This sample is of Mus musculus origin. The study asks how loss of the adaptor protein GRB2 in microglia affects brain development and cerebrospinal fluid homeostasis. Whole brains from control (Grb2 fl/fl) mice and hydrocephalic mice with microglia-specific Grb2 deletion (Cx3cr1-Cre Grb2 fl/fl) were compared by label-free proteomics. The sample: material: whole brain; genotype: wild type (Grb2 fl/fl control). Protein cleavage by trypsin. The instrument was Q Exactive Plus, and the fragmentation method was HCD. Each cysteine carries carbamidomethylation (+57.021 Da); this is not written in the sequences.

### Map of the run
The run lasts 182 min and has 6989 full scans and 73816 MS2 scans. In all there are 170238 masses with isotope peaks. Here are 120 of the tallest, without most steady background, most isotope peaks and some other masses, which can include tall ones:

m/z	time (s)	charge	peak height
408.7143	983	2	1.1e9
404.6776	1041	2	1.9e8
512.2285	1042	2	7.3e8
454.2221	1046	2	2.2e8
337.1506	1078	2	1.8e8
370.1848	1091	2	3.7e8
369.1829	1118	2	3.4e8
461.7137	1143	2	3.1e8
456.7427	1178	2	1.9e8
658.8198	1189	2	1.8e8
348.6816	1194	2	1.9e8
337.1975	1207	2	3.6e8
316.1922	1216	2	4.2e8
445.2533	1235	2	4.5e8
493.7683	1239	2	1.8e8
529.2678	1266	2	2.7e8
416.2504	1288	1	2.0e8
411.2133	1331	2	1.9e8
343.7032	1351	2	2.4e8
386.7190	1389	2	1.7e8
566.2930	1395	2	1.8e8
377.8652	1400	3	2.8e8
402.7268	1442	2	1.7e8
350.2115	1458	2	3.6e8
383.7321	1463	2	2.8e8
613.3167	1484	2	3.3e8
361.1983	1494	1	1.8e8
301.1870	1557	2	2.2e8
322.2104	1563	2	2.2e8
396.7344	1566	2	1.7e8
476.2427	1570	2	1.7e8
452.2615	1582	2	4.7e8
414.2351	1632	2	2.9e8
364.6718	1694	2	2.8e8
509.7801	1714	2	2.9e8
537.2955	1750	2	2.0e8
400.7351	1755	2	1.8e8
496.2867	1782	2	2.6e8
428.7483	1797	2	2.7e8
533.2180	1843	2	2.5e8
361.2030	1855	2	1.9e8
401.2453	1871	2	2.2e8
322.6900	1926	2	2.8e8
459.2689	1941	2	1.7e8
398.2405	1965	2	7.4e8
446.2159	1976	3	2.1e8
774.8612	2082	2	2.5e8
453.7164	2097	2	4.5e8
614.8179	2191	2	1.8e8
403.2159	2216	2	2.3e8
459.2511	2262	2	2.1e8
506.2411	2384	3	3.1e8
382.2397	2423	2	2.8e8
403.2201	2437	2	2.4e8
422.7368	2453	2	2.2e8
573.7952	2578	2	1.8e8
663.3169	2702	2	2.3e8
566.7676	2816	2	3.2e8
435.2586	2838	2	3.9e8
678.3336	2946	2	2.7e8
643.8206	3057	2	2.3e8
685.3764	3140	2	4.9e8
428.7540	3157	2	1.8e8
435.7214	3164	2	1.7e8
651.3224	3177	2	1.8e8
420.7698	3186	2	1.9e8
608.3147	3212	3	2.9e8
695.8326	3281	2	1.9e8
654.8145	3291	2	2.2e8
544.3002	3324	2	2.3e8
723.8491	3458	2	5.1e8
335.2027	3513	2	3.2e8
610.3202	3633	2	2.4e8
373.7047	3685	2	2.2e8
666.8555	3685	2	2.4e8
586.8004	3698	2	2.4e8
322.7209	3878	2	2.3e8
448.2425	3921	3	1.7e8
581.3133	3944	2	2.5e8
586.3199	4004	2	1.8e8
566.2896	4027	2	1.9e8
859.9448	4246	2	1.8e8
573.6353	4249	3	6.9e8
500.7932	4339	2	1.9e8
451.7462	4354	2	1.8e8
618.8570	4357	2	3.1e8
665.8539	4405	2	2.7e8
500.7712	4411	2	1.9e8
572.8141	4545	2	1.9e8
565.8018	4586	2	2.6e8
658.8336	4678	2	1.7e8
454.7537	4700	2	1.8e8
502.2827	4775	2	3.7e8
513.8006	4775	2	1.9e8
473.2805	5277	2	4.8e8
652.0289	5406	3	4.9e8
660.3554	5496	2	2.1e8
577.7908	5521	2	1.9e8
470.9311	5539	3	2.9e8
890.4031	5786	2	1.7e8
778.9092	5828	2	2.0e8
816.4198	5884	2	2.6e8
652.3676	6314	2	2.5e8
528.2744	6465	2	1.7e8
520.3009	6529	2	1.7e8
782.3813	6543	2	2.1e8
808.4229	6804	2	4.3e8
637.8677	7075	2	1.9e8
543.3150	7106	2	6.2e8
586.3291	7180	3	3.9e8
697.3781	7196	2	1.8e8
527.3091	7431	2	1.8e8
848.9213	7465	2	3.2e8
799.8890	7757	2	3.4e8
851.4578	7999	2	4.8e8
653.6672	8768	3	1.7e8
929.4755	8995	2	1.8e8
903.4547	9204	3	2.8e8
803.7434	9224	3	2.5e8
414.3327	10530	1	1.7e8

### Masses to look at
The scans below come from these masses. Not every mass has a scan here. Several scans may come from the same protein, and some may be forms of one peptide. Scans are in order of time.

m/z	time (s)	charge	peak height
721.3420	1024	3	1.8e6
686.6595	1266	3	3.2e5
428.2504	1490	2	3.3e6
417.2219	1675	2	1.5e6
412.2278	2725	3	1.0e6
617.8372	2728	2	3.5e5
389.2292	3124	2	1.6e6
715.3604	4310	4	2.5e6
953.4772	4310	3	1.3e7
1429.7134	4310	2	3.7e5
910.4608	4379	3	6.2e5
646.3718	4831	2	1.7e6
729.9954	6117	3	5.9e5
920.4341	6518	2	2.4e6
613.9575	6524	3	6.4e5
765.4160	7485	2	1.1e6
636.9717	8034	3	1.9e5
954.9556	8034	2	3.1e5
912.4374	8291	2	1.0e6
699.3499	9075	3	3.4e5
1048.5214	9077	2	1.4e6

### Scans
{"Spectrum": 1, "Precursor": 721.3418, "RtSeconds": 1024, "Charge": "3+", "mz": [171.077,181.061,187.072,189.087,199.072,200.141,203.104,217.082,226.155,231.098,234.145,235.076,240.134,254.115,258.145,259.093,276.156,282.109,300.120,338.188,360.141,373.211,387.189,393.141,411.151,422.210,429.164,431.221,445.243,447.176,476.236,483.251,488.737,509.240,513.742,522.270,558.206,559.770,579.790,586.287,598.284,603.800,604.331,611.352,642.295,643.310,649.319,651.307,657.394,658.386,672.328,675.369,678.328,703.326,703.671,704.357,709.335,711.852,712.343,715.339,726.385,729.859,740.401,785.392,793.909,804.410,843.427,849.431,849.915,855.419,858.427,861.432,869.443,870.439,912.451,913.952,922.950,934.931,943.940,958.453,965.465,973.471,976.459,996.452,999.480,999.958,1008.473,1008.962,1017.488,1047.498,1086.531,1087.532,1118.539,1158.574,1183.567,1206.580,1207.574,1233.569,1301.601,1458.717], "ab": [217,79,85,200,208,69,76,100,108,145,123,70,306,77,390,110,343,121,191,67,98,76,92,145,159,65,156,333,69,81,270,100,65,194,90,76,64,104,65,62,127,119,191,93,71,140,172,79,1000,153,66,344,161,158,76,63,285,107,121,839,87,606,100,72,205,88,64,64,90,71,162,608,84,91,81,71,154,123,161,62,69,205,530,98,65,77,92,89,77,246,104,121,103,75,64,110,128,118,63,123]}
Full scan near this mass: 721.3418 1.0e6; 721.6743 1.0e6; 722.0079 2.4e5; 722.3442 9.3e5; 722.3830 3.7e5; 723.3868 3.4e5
Ranked matches:
1. ESTEEKPKDAADGEAKAEEK (confidence 99%)
Protein: Brain acid soluble protein 1 (Basp1, Q91XV3)
Fragment ions:
187.07 int. DA
189.09 a2
199.07 b2-H2O
200.14 int. AK
203.10 y3²⁺
217.08 b2
226.16 int. KP
231.10 int. TE
258.15 y2-H2O
259.09 int. EE
276.16 y2
300.12 b3-H2O
338.19 y6²⁺
360.14 int. TEE
387.19 y3-H2O
422.21 y8-H2O²⁺
429.16 b4-H2O
431.22 y8²⁺
447.18 b4
476.24 y4
488.74 y9²⁺
513.74 b9-H2O²⁺
558.21 b5-H2O
559.77 y11²⁺
598.28 int. PKDAAD
604.33 y5
642.30 b12-H2O²⁺
649.32 y18³⁺
651.31 b12²⁺
672.33 y13-H2O²⁺
675.37 y6
678.33 y19³⁺
715.34 precursor-H2O³⁺
729.86 y14²⁺
785.39 y15-NH3²⁺
793.91 y15²⁺
804.41 y7
843.43 y8-H2O
849.43 y16-H2O²⁺
849.92 y16-NH3²⁺
858.43 y16²⁺
861.43 y8
913.95 y17-H2O²⁺
922.95 y17²⁺
934.93 b18-H2O²⁺
943.94 b18²⁺
958.45 y9-H2O
973.47 y18²⁺
976.46 y9
999.96 b19-NH3²⁺
1008.47 b19²⁺
1047.50 y10
1118.54 y11
1233.57 y12
1301.60 b12
1458.72 y14

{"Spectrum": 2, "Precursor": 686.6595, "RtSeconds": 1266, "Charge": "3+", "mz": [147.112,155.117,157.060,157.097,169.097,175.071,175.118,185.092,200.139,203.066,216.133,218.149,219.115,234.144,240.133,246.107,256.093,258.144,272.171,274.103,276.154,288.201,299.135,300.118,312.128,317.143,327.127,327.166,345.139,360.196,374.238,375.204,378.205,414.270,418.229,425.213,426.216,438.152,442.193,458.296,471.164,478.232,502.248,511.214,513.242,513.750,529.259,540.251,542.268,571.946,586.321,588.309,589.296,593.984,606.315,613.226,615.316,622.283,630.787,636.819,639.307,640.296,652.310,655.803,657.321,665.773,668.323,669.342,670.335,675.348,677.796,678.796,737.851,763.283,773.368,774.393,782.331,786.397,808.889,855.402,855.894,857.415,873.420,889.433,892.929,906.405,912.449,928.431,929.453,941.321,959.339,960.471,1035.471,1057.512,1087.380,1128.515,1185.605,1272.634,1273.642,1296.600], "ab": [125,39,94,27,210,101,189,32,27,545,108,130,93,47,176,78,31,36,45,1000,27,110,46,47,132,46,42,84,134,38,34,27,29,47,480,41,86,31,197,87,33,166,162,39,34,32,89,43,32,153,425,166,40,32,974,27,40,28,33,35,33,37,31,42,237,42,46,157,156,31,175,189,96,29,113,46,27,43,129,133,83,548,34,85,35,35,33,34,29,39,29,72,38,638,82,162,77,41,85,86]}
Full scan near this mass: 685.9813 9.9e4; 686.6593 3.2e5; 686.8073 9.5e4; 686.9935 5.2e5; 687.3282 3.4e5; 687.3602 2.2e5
Ranked matches:
1. SDAAPAASDSKPSSAEPAPSSK (confidence 99%)
Protein: Brain acid soluble protein 1 (Basp1, Q91XV3)
Fragment ions:
147.11 y1
157.10 int. PS-CO
169.10 int. AP
175.07 a2
185.09 int. PS
203.07 b2
216.13 y2-H2O
234.14 y2
240.13 int. AAP
246.11 a3
256.09 b3-H2O
274.10 b3
317.14 a4
327.13 b4-H2O
327.17 int. PAAS
345.14 b4
418.23 y4
442.19 b5
529.26 y11²⁺
586.32 y6
636.82 y13²⁺
737.85 y15²⁺
773.37 y16²⁺
786.40 y8
808.89 y17²⁺
857.42 y18²⁺
873.42 y9
892.93 y19²⁺
1057.51 y11
1185.61 y12
1272.63 y13

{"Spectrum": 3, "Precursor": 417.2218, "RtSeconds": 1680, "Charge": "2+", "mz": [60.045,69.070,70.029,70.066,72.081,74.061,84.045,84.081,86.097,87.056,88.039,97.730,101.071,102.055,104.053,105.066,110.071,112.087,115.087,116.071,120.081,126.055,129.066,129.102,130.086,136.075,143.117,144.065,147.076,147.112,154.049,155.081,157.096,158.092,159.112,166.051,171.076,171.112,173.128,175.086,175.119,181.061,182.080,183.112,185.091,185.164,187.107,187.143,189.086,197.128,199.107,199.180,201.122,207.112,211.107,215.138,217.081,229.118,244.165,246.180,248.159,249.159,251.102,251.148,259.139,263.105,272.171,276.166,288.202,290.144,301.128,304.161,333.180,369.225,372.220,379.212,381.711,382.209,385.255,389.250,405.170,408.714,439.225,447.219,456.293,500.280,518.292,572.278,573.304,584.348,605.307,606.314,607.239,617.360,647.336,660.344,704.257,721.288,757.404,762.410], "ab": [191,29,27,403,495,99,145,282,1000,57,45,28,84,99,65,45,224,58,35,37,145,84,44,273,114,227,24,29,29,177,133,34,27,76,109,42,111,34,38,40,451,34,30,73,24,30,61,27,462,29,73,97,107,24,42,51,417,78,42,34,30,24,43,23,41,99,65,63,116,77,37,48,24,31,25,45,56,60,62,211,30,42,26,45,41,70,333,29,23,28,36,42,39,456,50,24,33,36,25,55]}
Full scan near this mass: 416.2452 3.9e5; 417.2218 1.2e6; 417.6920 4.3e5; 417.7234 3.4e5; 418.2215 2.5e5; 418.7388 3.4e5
Ranked matches:
1. SEVELTR (confidence 98%)
Protein: GMP reductase 2 (Gmpr2, Q99L27) (or a close relative)
Fragment ions:
60.05 a1
72.08 immonium V
74.06 immonium T
84.05 immonium E-H2O
86.10 immonium L/I
102.06 immonium E
112.09 immonium R-NH3
158.09 y1-NH3
175.12 y1
187.14 int. LT-CO
189.09 a2
197.13 int. LT-H2O
201.12 int. EV-CO
211.11 int. EV-H2O
215.14 int. LT
217.08 b2
229.12 int. EV
259.14 y2-NH3
276.17 y2
372.22 y3-NH3
389.25 y3
500.28 y4-H2O
518.29 y4
617.36 y5

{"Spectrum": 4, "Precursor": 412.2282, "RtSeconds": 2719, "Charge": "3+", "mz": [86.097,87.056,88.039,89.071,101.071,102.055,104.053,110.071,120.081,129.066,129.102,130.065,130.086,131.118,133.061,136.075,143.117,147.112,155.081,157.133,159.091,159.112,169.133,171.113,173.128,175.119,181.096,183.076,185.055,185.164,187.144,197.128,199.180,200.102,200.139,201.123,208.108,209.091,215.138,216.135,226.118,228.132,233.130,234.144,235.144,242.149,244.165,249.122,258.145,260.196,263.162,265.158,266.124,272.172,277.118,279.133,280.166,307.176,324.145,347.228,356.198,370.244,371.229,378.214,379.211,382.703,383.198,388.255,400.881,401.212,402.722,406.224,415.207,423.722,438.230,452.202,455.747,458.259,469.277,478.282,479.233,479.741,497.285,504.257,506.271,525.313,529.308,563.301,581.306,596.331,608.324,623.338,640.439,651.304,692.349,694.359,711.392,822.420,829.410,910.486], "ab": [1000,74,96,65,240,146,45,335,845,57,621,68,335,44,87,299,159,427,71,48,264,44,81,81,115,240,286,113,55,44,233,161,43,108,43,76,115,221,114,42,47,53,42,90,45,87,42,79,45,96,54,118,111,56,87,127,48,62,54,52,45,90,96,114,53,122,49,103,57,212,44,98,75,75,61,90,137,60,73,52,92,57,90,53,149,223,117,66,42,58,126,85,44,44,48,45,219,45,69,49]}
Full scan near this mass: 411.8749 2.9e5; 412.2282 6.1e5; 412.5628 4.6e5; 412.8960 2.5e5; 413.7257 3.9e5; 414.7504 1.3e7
Ranked matches:
1. QPVAQWHQLK (confidence 99%)
Protein: Isoform 3 of Synaptotagmin-7 (Syt7, Q9R0N7-3) (or a close relative)
Fragment ions:
86.10 immonium L/I
101.07 a1
110.07 immonium H
129.10 y1-H2O
130.09 y1-NH3
147.11 y1
159.09 immonium W
208.11 b2-H2O
209.09 b2-NH3
226.12 b2
260.20 y2
263.16 y4²⁺
307.18 b3-H2O
356.20 y5²⁺
370.24 y3-H2O
371.23 y3-NH3
378.21 b4-H2O
388.26 y3
406.22 precursor-H2O³⁺
415.21 b7-H2O²⁺
452.20 int. QWH
455.75 y7²⁺
479.23 b8-H2O²⁺
506.27 b5-H2O
525.31 y4
692.35 b6-H2O
694.36 y5-NH3
711.39 y5
822.42 y6-NH3
829.41 b7-H2O
910.49 y7

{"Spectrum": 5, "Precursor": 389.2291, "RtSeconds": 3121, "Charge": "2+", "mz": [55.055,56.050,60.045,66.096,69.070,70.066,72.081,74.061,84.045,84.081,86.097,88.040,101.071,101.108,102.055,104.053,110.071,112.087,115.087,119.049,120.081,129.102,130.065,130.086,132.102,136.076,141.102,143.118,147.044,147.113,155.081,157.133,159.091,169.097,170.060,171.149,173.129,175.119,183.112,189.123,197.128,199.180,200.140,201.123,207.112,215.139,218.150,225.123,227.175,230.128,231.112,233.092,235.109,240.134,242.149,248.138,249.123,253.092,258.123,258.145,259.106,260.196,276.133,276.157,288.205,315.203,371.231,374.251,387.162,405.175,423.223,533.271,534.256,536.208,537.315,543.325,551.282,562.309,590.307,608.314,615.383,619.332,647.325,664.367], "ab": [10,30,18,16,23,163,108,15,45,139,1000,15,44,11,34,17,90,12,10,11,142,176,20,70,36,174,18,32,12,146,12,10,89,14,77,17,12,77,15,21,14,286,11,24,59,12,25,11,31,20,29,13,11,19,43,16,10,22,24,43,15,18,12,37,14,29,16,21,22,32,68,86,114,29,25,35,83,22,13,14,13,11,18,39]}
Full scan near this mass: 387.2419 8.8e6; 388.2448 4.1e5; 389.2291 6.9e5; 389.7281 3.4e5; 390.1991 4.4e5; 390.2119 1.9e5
Ranked matches:
1. TVGLM[+15.9949]IK (confidence 95%)
Protein: Calcium channel, voltage-dependent, beta 2 subunit (Cacnb2, A0A0A6YY52)
Fragment ions:
72.08 immonium V
74.06 a1
84.08 immonium K-NH3
86.10 immonium L/I
101.11 immonium K
104.05 immonium M
129.10 y1-H2O
130.09 y1-NH3
147.11 y1
173.13 a2
183.11 b2-H2O
201.12 b2
240.13 b3-H2O
258.15 b3
260.20 y2
371.23 b4

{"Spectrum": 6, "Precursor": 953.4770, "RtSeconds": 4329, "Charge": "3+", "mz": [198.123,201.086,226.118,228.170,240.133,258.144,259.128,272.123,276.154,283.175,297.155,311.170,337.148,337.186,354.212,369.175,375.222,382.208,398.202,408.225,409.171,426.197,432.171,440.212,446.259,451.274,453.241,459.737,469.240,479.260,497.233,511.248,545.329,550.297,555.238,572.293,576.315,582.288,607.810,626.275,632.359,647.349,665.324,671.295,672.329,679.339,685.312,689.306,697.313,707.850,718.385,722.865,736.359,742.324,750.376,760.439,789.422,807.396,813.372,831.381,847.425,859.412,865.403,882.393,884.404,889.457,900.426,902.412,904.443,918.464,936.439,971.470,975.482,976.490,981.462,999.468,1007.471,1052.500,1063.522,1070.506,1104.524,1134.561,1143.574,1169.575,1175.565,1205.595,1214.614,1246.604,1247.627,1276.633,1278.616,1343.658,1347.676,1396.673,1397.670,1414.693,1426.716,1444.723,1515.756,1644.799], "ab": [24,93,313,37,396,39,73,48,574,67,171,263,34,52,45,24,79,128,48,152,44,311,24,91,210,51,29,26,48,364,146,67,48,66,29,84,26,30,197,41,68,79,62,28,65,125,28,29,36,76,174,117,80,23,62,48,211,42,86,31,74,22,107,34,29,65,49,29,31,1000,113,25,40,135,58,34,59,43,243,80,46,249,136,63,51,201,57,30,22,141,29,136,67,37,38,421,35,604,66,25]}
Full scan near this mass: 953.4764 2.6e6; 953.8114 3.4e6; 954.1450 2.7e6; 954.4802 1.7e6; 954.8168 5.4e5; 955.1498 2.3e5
Ranked matches:
1. APAPAAPAAAEPQAEAPAAAASSEQSVAVKE (confidence 95%)
Protein: Brain acid soluble protein 1 (Basp1, Q91XV3)
Fragment ions:
198.12 int. PQ-CO
201.09 int. AE
226.12 int. PQ
228.17 int. VK
240.13 b3
258.14 y2-H2O
259.13 y2-NH3
272.12 int. AAE
276.15 y2
297.16 int. PQA
311.17 int. APAA
337.19 b4
369.18 int. AAEP
375.22 y3
382.21 int. PAAAA
408.23 b5
426.20 int. AEPQ
432.17 int. SSEQ
440.21 int. PAAAE
446.26 y4
469.24 int. PAAAAS
479.26 b6
497.23 int. PQAEA
545.33 y5
576.32 b7
632.36 y6
647.35 b8
718.39 b9
722.87 y15²⁺
789.42 b10
889.46 y8
918.46 b11
976.49 y9
1063.52 y10
1134.56 y11
1143.57 b13
1205.60 y12
1214.61 b14
1276.63 y13
1343.66 b15
1347.68 y14
1396.67 b16-H2O
1397.67 b16-NH3
1414.69 b16
1426.72 y15-H2O
1444.72 y15
1515.76 y16
1644.80 y17

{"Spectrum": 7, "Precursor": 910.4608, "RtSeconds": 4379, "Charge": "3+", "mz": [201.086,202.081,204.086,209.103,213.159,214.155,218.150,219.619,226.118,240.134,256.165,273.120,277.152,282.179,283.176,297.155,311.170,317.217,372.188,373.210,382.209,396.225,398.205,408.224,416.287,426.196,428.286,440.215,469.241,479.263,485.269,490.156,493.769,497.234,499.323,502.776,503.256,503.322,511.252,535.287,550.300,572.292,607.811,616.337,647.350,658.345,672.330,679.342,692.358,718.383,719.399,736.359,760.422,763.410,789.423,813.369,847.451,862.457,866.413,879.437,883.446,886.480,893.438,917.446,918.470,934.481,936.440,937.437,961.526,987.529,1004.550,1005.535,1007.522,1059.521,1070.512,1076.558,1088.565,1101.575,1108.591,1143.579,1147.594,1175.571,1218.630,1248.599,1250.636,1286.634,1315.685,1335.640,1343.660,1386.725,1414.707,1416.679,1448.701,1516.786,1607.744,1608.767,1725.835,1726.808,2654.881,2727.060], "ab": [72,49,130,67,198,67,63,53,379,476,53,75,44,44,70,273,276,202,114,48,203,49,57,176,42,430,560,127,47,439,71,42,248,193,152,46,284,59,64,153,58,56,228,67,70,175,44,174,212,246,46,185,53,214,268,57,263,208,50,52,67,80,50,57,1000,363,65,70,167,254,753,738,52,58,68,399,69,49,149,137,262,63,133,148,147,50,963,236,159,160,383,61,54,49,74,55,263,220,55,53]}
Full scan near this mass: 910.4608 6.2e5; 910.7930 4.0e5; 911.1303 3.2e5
Against scan 6, the neutral mass is about 129.05 Da lighter. Shared peaks include that scan's b6, b8, b9, b10, b11, b13, b15 and b16. Shifted by that mass: scan 6's y4 to 317.22 (y3 here), y5 to 416.29 (y4 here), y6 to 503.32 (y5 here), y8 to 760.42 (y7 here), y9 to 847.45 (y8 here).
Ranked matches:
1. APAPAAPAAAEPQAEAPAAAASSEQSVAVK (confidence 98%)
Protein: Brain acid soluble protein 1 (Basp1, Q91XV3)
Fragment ions:
201.09 int. AE
226.12 int. PQ
240.13 b3
297.16 int. PQA
311.17 int. APAA
317.22 y3
382.21 int. PAAAA
408.22 b5
416.29 y4
426.20 int. AEPQ
440.22 int. PAAAE
469.24 int. PAAAAS
479.26 b6
497.23 int. PQAEA
503.32 y5
647.35 b8
658.35 y14²⁺
718.38 b9
760.42 y7
789.42 b10
847.45 y8
917.45 y9-NH3
918.47 b11
934.48 y9
1059.52 y11-NH3
1076.56 y11
1143.58 b13
1147.59 y12
1218.63 y13
1315.69 y14
1343.66 b15
1386.73 y15
1414.71 b16

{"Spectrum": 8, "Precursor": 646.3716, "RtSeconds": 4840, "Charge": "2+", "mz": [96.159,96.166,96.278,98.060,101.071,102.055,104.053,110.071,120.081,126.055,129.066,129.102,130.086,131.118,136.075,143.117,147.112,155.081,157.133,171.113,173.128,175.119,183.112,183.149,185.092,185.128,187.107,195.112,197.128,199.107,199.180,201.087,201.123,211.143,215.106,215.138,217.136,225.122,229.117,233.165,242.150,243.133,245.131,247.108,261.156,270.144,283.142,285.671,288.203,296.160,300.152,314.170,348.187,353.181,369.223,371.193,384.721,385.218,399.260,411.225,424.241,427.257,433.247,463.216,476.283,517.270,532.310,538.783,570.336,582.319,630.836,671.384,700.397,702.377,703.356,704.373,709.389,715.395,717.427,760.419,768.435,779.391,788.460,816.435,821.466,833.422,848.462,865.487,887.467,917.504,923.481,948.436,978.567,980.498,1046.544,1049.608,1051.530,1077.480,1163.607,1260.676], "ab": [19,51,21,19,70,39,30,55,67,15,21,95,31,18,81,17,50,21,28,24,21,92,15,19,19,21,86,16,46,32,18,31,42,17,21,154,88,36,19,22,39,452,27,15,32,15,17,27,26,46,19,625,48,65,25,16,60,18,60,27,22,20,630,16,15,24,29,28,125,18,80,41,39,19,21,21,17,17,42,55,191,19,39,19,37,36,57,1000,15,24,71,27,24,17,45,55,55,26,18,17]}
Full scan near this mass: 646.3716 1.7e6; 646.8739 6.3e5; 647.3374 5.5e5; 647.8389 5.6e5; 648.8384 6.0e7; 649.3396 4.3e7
Ranked matches:
1. LEALPPTPGQLR (confidence 99%)
Protein: Transmembrane protein 65 (Tmem65, Q4VAE3)
Fragment ions:
101.07 immonium Q
102.06 immonium E
155.08 int. PG
157.13 int. AL-CO
171.11 int. PT-CO
175.12 y1
183.15 int. LP-CO
185.13 int. AL
195.11 int. PP
199.11 int. PT
201.09 int. EA
211.14 int. LP
215.14 a2
225.12 b2-H2O
242.15 int. QL
243.13 b2
283.14 int. PGQ
288.20 y2
296.16 b3-H2O
314.17 b3
353.18 int. PTPG
384.72 y7²⁺
399.26 a4
411.23 int. EALP
424.24 y8-H2O²⁺
427.26 b4
433.25 y8²⁺
570.34 y5
671.38 y6
768.44 y7
848.46 y8-NH3
865.49 y8
978.57 y9
1049.61 y10

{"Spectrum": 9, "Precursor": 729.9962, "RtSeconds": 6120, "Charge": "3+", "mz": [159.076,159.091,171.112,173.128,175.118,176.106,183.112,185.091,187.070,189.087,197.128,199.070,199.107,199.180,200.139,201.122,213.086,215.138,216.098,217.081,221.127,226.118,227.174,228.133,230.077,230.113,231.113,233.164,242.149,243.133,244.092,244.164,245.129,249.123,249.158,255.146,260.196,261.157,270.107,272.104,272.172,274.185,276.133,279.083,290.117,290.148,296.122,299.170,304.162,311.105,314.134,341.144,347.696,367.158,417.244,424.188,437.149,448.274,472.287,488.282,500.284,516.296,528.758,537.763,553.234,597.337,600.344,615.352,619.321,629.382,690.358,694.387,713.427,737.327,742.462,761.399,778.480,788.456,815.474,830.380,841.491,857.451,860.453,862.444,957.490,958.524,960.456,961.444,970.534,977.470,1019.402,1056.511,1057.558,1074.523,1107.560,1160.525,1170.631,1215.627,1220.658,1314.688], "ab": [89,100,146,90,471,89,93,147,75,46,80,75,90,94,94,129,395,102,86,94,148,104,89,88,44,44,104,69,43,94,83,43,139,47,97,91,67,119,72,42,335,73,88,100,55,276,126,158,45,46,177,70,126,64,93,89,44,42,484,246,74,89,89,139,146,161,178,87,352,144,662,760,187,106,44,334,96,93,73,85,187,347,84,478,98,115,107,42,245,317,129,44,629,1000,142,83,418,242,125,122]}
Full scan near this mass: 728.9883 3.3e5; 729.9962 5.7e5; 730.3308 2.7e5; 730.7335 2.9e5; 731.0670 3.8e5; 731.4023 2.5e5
Ranked matches:
1. ASMM[+15.9949]YLENGTPDTAAMALER (confidence 98%)
Protein: Gamma-soluble NSF attachment protein (Napg, Q9CWZ7)
Fragment ions:
159.08 b2
175.12 y1
272.10 b3-H2O
290.12 b3
296.12 int. TPD-H2O
304.16 y2
314.13 int. TPD
417.24 y3
424.19 int. M[+15.9949]YL
437.15 b4
488.28 y4
528.76 y10-H2O²⁺
537.76 y10²⁺
553.23 int. M[+15.9949]YLE
619.32 y5
690.36 y6
761.40 y7
862.44 y8
977.47 y9
1056.51 y10-H2O
1074.52 y10

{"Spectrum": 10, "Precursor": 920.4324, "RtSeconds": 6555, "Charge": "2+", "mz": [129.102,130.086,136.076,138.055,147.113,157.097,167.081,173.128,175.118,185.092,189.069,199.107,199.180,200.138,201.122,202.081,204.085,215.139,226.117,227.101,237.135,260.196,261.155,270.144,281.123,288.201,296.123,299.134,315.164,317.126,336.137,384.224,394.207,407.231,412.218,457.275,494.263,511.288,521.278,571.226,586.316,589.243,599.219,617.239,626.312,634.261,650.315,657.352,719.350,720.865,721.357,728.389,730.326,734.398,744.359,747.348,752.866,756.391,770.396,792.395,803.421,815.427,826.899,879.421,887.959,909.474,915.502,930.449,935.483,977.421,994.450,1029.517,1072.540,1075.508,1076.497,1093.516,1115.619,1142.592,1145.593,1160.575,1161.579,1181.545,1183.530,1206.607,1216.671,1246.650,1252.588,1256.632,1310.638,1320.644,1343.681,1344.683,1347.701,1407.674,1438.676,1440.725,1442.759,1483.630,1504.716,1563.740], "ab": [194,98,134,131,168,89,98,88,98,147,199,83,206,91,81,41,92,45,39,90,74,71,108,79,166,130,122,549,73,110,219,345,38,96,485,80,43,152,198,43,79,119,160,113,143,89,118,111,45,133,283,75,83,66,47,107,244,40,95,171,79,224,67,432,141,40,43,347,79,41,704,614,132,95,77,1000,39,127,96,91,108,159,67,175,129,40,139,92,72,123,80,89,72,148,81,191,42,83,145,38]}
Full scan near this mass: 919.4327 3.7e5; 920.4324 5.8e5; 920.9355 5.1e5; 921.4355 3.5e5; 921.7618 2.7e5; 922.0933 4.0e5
Ranked matches:
1. MGFPSNIVDSAAENM[+15.9949]IK (confidence 99%)
Protein: Succinate--CoA ligase [ADP-forming] subunit beta, mitochondrial (Sucla2, Q9Z2I9)
Fragment ions:
129.10 y1-H2O
130.09 y1-NH3
147.11 y1
189.07 b2
260.20 y2
281.12 int. PSN-H2O
299.13 int. PSN
315.16 int. SNI
336.14 b3
407.23 y3
412.22 int. PSNI
457.28 y4-CH4SO
511.29 int. PSNIV
521.28 y4
586.32 y5-CH4SO
617.24 b6-NH3
626.31 int. PSNIVD
634.26 b6
650.32 y5
657.35 y6-CH4SO
719.35 a7
720.87 y14-CH4SO²⁺
721.36 y6
728.39 y7-CH4SO
730.33 b7-NH3
744.36 y14-NH3²⁺
747.35 b7
752.87 y14²⁺
792.40 y7
815.43 y8-CH4SO
879.42 y8
930.45 y9-CH4SO
977.42 y9-NH3
994.45 y9
1029.52 y10-CH4SO
1075.51 y10-H2O
1076.50 y10-NH3
1093.52 y10
1206.61 y11
1320.64 y12
1343.68 y13-CH4SO
1344.68 y13-CH4SO iso1
1407.67 y13
1440.73 y14-CH4SO
1504.72 y14

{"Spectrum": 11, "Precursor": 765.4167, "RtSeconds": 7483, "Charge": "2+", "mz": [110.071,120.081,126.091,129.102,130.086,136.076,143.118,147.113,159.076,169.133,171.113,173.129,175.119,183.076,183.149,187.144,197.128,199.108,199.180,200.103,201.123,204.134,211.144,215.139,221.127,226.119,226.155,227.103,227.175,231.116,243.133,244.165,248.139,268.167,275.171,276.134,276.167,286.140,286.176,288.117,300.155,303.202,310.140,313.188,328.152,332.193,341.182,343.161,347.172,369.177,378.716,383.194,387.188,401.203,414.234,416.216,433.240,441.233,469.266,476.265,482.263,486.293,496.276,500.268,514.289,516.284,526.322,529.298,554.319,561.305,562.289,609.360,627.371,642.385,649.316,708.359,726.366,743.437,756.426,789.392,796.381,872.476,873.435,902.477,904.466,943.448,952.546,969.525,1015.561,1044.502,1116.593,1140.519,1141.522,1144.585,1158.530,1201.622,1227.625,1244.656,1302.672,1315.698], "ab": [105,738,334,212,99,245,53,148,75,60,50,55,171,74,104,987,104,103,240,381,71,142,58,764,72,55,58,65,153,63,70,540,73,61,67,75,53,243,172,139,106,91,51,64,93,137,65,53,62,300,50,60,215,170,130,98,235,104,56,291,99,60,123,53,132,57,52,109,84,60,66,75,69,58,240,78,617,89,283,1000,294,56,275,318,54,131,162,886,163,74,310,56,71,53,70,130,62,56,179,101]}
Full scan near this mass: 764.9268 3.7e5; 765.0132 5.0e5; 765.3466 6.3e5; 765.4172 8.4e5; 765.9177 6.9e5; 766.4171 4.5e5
Ranked matches:
1. TLAQFPETLLGDPK (confidence 99%)
Protein: Potassium voltage-gated channel subfamily A member 2 (Kcna2, P63141)
Fragment ions:
120.08 immonium F
129.10 y1-H2O
130.09 y1-NH3
147.11 y1
187.14 a2
197.13 b2-H2O
215.14 b2
226.16 y2-H2O
244.17 y2
268.17 b3-H2O
286.14 int. LGD
286.18 b3
310.14 int. PET-H2O
313.19 int. LAQ
328.15 int. PET
341.18 y3-H2O
347.17 int. AQF
383.19 int. LGDP
414.23 b4
416.22 y4
441.23 int. PETL
476.27 y9-H2O²⁺
529.30 y5
554.32 int. PETLL
561.31 b5
642.39 y6
743.44 y7
872.48 y8
969.53 y9
1116.59 y10
1227.63 y11-NH3
1244.66 y11
1315.70 y12

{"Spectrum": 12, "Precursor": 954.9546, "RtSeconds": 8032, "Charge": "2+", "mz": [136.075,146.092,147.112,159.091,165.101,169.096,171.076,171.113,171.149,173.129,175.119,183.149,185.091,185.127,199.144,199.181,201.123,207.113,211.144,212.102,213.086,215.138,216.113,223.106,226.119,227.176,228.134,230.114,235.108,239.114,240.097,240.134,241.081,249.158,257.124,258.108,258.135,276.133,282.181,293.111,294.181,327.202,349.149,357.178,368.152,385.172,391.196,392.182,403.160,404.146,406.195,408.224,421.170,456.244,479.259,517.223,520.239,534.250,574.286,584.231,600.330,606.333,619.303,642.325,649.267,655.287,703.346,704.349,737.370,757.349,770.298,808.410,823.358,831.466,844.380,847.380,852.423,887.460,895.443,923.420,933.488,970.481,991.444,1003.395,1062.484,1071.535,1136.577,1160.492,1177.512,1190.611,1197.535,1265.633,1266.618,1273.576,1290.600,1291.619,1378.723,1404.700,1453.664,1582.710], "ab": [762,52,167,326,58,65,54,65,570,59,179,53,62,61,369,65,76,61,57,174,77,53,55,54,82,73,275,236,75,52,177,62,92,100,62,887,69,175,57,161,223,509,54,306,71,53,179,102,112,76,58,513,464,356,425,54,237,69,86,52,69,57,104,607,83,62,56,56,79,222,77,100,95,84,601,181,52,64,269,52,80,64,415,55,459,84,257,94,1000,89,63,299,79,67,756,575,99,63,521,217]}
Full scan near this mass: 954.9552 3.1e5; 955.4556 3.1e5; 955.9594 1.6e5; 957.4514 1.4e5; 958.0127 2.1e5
Ranked matches:
1. VVQEYIDAFSDYANFK (confidence 99%)
Protein: Receptor-type tyrosine-protein phosphatase alpha (Ptpra, P18052)
Fragment ions:
136.08 immonium Y
147.11 y1
171.15 a2
199.14 b2
207.11 int. FS-CO
228.13 int. VQ
230.11 int. QE-CO
235.11 int. FS
240.10 int. QE-H2O
258.11 int. QE
293.11 int. EY
294.18 y2
327.20 b3
349.15 int. YAN
357.18 int. VQE
391.20 y3-NH3
392.18 int. YID
403.16 int. QEY-H2O
406.20 int. EYI
408.22 y3
421.17 int. QEY
456.24 b4
479.26 y4
520.24 int. VQEY
619.30 b5
642.33 y5
757.35 y6
844.38 y7
847.38 y14-NH3²⁺
991.44 y8
1062.48 y9
1160.49 y10-NH3
1177.51 y10
1273.58 y11-NH3
1290.60 y11
1453.66 y12
1582.71 y13

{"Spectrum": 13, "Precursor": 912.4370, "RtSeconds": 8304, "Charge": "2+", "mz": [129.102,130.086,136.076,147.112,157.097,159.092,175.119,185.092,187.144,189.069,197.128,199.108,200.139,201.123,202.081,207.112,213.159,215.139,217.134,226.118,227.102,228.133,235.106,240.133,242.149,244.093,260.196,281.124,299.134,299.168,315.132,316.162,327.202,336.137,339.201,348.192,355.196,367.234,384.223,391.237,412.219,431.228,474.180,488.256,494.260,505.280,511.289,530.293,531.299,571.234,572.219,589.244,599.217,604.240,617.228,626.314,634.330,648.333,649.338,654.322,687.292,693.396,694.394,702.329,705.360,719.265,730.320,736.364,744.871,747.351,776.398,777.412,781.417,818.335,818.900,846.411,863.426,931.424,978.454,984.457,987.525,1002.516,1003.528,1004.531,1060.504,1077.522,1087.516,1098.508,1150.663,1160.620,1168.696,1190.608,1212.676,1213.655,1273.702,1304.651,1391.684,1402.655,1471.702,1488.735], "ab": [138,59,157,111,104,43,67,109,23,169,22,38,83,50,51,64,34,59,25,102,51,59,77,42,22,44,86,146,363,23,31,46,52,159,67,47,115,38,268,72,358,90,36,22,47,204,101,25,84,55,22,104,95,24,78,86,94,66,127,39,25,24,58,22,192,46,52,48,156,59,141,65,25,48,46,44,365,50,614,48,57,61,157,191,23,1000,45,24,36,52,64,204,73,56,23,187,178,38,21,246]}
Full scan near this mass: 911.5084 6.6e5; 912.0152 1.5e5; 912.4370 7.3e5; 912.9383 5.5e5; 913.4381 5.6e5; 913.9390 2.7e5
Compared with scan 10, the neutral mass is about 15.99 Da lighter. Shared peaks include that scan's b2, b3, b7, y1 and y2. Moved by the same mass: that scan's y3 to 391.24, y4 to 505.28, y6 to 705.36, y7 to 776.40, y8 to 863.43.
Ranked matches:
1. MGFPSNIVDSAAENMIK (confidence 99%)
Protein: Succinate--CoA ligase [ADP-forming] subunit beta, mitochondrial (Sucla2, Q9Z2I9)
Fragment ions:
129.10 y1-H2O
130.09 y1-NH3
147.11 y1
157.10 int. PS-CO
185.09 int. PS
189.07 b2
200.14 int. NI-CO
202.08 int. SN
213.16 int. IV
228.13 int. NI
244.09 int. EN
260.20 y2
281.12 int. PSN-H2O
299.13 int. PSN
315.13 int. AEN
327.20 int. NIV
336.14 b3
391.24 y3
412.22 int. PSNI
488.26 y4-NH3
505.28 y4
511.29 int. PSNIV
626.31 int. PSNIVD
705.36 y6
730.32 b7-NH3
736.36 y14-NH3²⁺
744.87 y14²⁺
747.35 b7
776.40 y7
846.41 b8
863.43 y8
978.45 y9
1060.50 y10-NH3
1077.52 y10
1190.61 y11
1304.65 y12
1391.68 y13
1471.70 y14-NH3
1488.74 y14

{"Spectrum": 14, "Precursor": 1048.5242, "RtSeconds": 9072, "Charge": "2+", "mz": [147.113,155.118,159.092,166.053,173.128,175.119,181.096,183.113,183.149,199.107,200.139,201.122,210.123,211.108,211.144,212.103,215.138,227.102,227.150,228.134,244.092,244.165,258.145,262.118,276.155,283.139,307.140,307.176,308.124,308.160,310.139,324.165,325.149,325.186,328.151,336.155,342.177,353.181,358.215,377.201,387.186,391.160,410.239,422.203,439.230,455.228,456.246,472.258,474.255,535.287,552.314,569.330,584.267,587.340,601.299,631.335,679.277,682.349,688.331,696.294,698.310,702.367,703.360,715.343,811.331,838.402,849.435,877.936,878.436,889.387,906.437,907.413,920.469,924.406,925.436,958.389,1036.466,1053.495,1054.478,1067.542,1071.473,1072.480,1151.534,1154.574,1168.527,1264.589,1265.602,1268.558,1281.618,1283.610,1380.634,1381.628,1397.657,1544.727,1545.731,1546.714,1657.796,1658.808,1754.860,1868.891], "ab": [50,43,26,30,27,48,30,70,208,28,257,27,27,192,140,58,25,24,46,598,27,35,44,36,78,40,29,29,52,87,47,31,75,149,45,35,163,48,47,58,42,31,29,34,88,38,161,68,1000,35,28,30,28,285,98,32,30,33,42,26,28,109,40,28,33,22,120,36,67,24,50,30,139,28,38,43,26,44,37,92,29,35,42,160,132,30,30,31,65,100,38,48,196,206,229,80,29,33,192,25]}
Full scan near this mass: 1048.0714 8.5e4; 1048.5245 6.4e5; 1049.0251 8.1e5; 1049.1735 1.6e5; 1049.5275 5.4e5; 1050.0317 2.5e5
Ranked matches:
1. NLNPIFNESFAFDIPTEK (confidence 99%)
Protein: Isoform 3 of Synaptotagmin-7 (Syt7, Q9R0N7-3) (or a close relative)
Fragment ions:
147.11 y1
181.10 int. PT-H2O
183.15 int. PI-CO
199.11 int. PT
200.14 a2
210.12 b2-H2O
211.11 b2-NH3
211.14 int. PI
212.10 int. NP
228.13 b2
244.09 int. NE
258.15 y2-H2O
262.12 int. FN
276.16 y2
310.14 int. PTE-H2O
324.17 b3-H2O
325.15 b3-NH3
325.19 int. LNP
328.15 int. PTE
342.18 b3
358.22 int. PIF
377.20 y3
391.16 int. FNE
422.20 b4-NH3
439.23 b4
456.25 y4-H2O
472.26 int. NPIF
474.26 y4
535.29 b5-NH3
552.31 b5
569.33 y5-H2O
587.34 y5
601.30 int. PIFNE
682.35 b6-NH3
688.33 int. PIFNES
702.37 y6
849.44 y7
877.94 y15²⁺
878.44 y15²⁺ iso1
920.47 y8
925.44 b8-NH3
1067.54 y9
1154.57 y10
1265.60 y11-H2O
1283.61 y11
1380.63 y12-NH3
1381.63 y12-NH3 iso1
1397.66 y12
1544.73 y13
1545.73 y13 iso1
1657.80 y14
1658.81 y14 iso1
1754.86 y15
1868.89 y16

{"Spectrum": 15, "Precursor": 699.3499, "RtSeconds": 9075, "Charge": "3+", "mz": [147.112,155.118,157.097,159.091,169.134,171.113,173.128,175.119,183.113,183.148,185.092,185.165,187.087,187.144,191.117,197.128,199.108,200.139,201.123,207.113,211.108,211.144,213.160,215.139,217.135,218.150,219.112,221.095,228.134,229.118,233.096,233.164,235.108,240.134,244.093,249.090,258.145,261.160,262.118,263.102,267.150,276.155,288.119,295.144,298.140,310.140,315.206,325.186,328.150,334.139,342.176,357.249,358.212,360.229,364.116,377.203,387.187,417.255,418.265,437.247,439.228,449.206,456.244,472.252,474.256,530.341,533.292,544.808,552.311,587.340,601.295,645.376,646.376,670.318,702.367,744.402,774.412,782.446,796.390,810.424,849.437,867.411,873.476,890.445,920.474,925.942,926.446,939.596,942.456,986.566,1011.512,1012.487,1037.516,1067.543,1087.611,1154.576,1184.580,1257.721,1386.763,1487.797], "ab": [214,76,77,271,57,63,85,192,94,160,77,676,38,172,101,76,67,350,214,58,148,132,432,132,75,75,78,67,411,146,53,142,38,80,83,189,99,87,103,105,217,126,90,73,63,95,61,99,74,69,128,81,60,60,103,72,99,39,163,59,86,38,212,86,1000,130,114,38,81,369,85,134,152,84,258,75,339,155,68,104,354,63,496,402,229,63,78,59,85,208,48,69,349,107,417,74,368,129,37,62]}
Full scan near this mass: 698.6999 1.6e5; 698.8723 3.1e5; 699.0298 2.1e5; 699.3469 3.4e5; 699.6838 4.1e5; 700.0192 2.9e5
Same neutral mass as scan 14, in a different charge state and at about the same time. Recurring here: scan 14's y3, y4, y5, y6, y7, y8, y9 and y10.
Ranked matches:
1. NLNPIFNESFAFDIPTEK (confidence 99%)
Protein: Isoform 3 of Synaptotagmin-7 (Syt7, Q9R0N7-3) (or a close relative)
Fragment ions:
147.11 y1
200.14 a2
211.11 b2-NH3
228.13 b2
229.12 y4-NH3²⁺
258.15 y2-H2O
276.16 y2
310.14 int. PTE-H2O
325.19 int. LNP
328.15 int. PTE
334.14 int. AFD
342.18 b3
358.21 int. PIF
377.20 y3
439.23 b4
456.24 y4-H2O
472.25 int. NPIF
474.26 y4
552.31 b5
587.34 y5
601.30 int. PIFNE
702.37 y6
796.39 b7-NH3
849.44 y7
920.47 y8
925.94 y16-H2O²⁺
926.45 y16-NH3²⁺
942.46 b8
1012.49 b9-NH3
1067.54 y9
1154.58 y10

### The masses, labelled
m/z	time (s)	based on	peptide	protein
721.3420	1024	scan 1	ESTEEKPKDAADGEAKAEEK	Basp1
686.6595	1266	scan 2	SDAAPAASDSKPSSAEPAPSSK	Basp1
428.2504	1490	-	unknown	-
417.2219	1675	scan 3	SEVELTR	Gmpr2 (or a close relative)
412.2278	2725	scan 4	QPVAQWHQLK	Syt7 (or a close relative)
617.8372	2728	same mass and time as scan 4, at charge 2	QPVAQWHQLK	Syt7 (or a close relative)
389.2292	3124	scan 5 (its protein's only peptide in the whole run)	TVGLM[+15.9949]IK	Cacnb2 (rests on one peptide)
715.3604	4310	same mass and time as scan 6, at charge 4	APAPAAPAAAEPQAEAPAAAASSEQSVAVKE	Basp1
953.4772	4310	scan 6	APAPAAPAAAEPQAEAPAAAASSEQSVAVKE	Basp1
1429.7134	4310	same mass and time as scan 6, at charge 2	APAPAAPAAAEPQAEAPAAAASSEQSVAVKE	Basp1
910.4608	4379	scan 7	APAPAAPAAAEPQAEAPAAAASSEQSVAVK	Basp1
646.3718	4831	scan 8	LEALPPTPGQLR	Tmem65
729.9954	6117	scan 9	ASMM[+15.9949]YLENGTPDTAAMALER	Napg
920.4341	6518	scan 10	MGFPSNIVDSAAENM[+15.9949]IK	Sucla2
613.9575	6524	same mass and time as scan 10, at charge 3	MGFPSNIVDSAAENM[+15.9949]IK	Sucla2
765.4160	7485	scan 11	TLAQFPETLLGDPK	Kcna2
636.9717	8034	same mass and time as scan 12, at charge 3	VVQEYIDAFSDYANFK	Ptpra
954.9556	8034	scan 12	VVQEYIDAFSDYANFK	Ptpra
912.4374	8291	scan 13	MGFPSNIVDSAAENMIK	Sucla2
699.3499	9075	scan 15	NLNPIFNESFAFDIPTEK	Syt7 (or a close relative)
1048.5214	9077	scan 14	NLNPIFNESFAFDIPTEK	Syt7 (or a close relative)

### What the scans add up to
- Scans 1, 2, 6 and 7: 4 peptides of Brain acid soluble protein 1 (Basp1, Q91XV3). These scans cover residues 53-72, 160-181 and 196-226 of its 226 residues.
- Scans 4, 14 and 15: 2 peptides of Isoform 3 of Synaptotagmin-7 (Syt7, Q9R0N7-3). These scans cover residues 372-389 and 437-446 of its 447 residues. Each could also come from a close relative.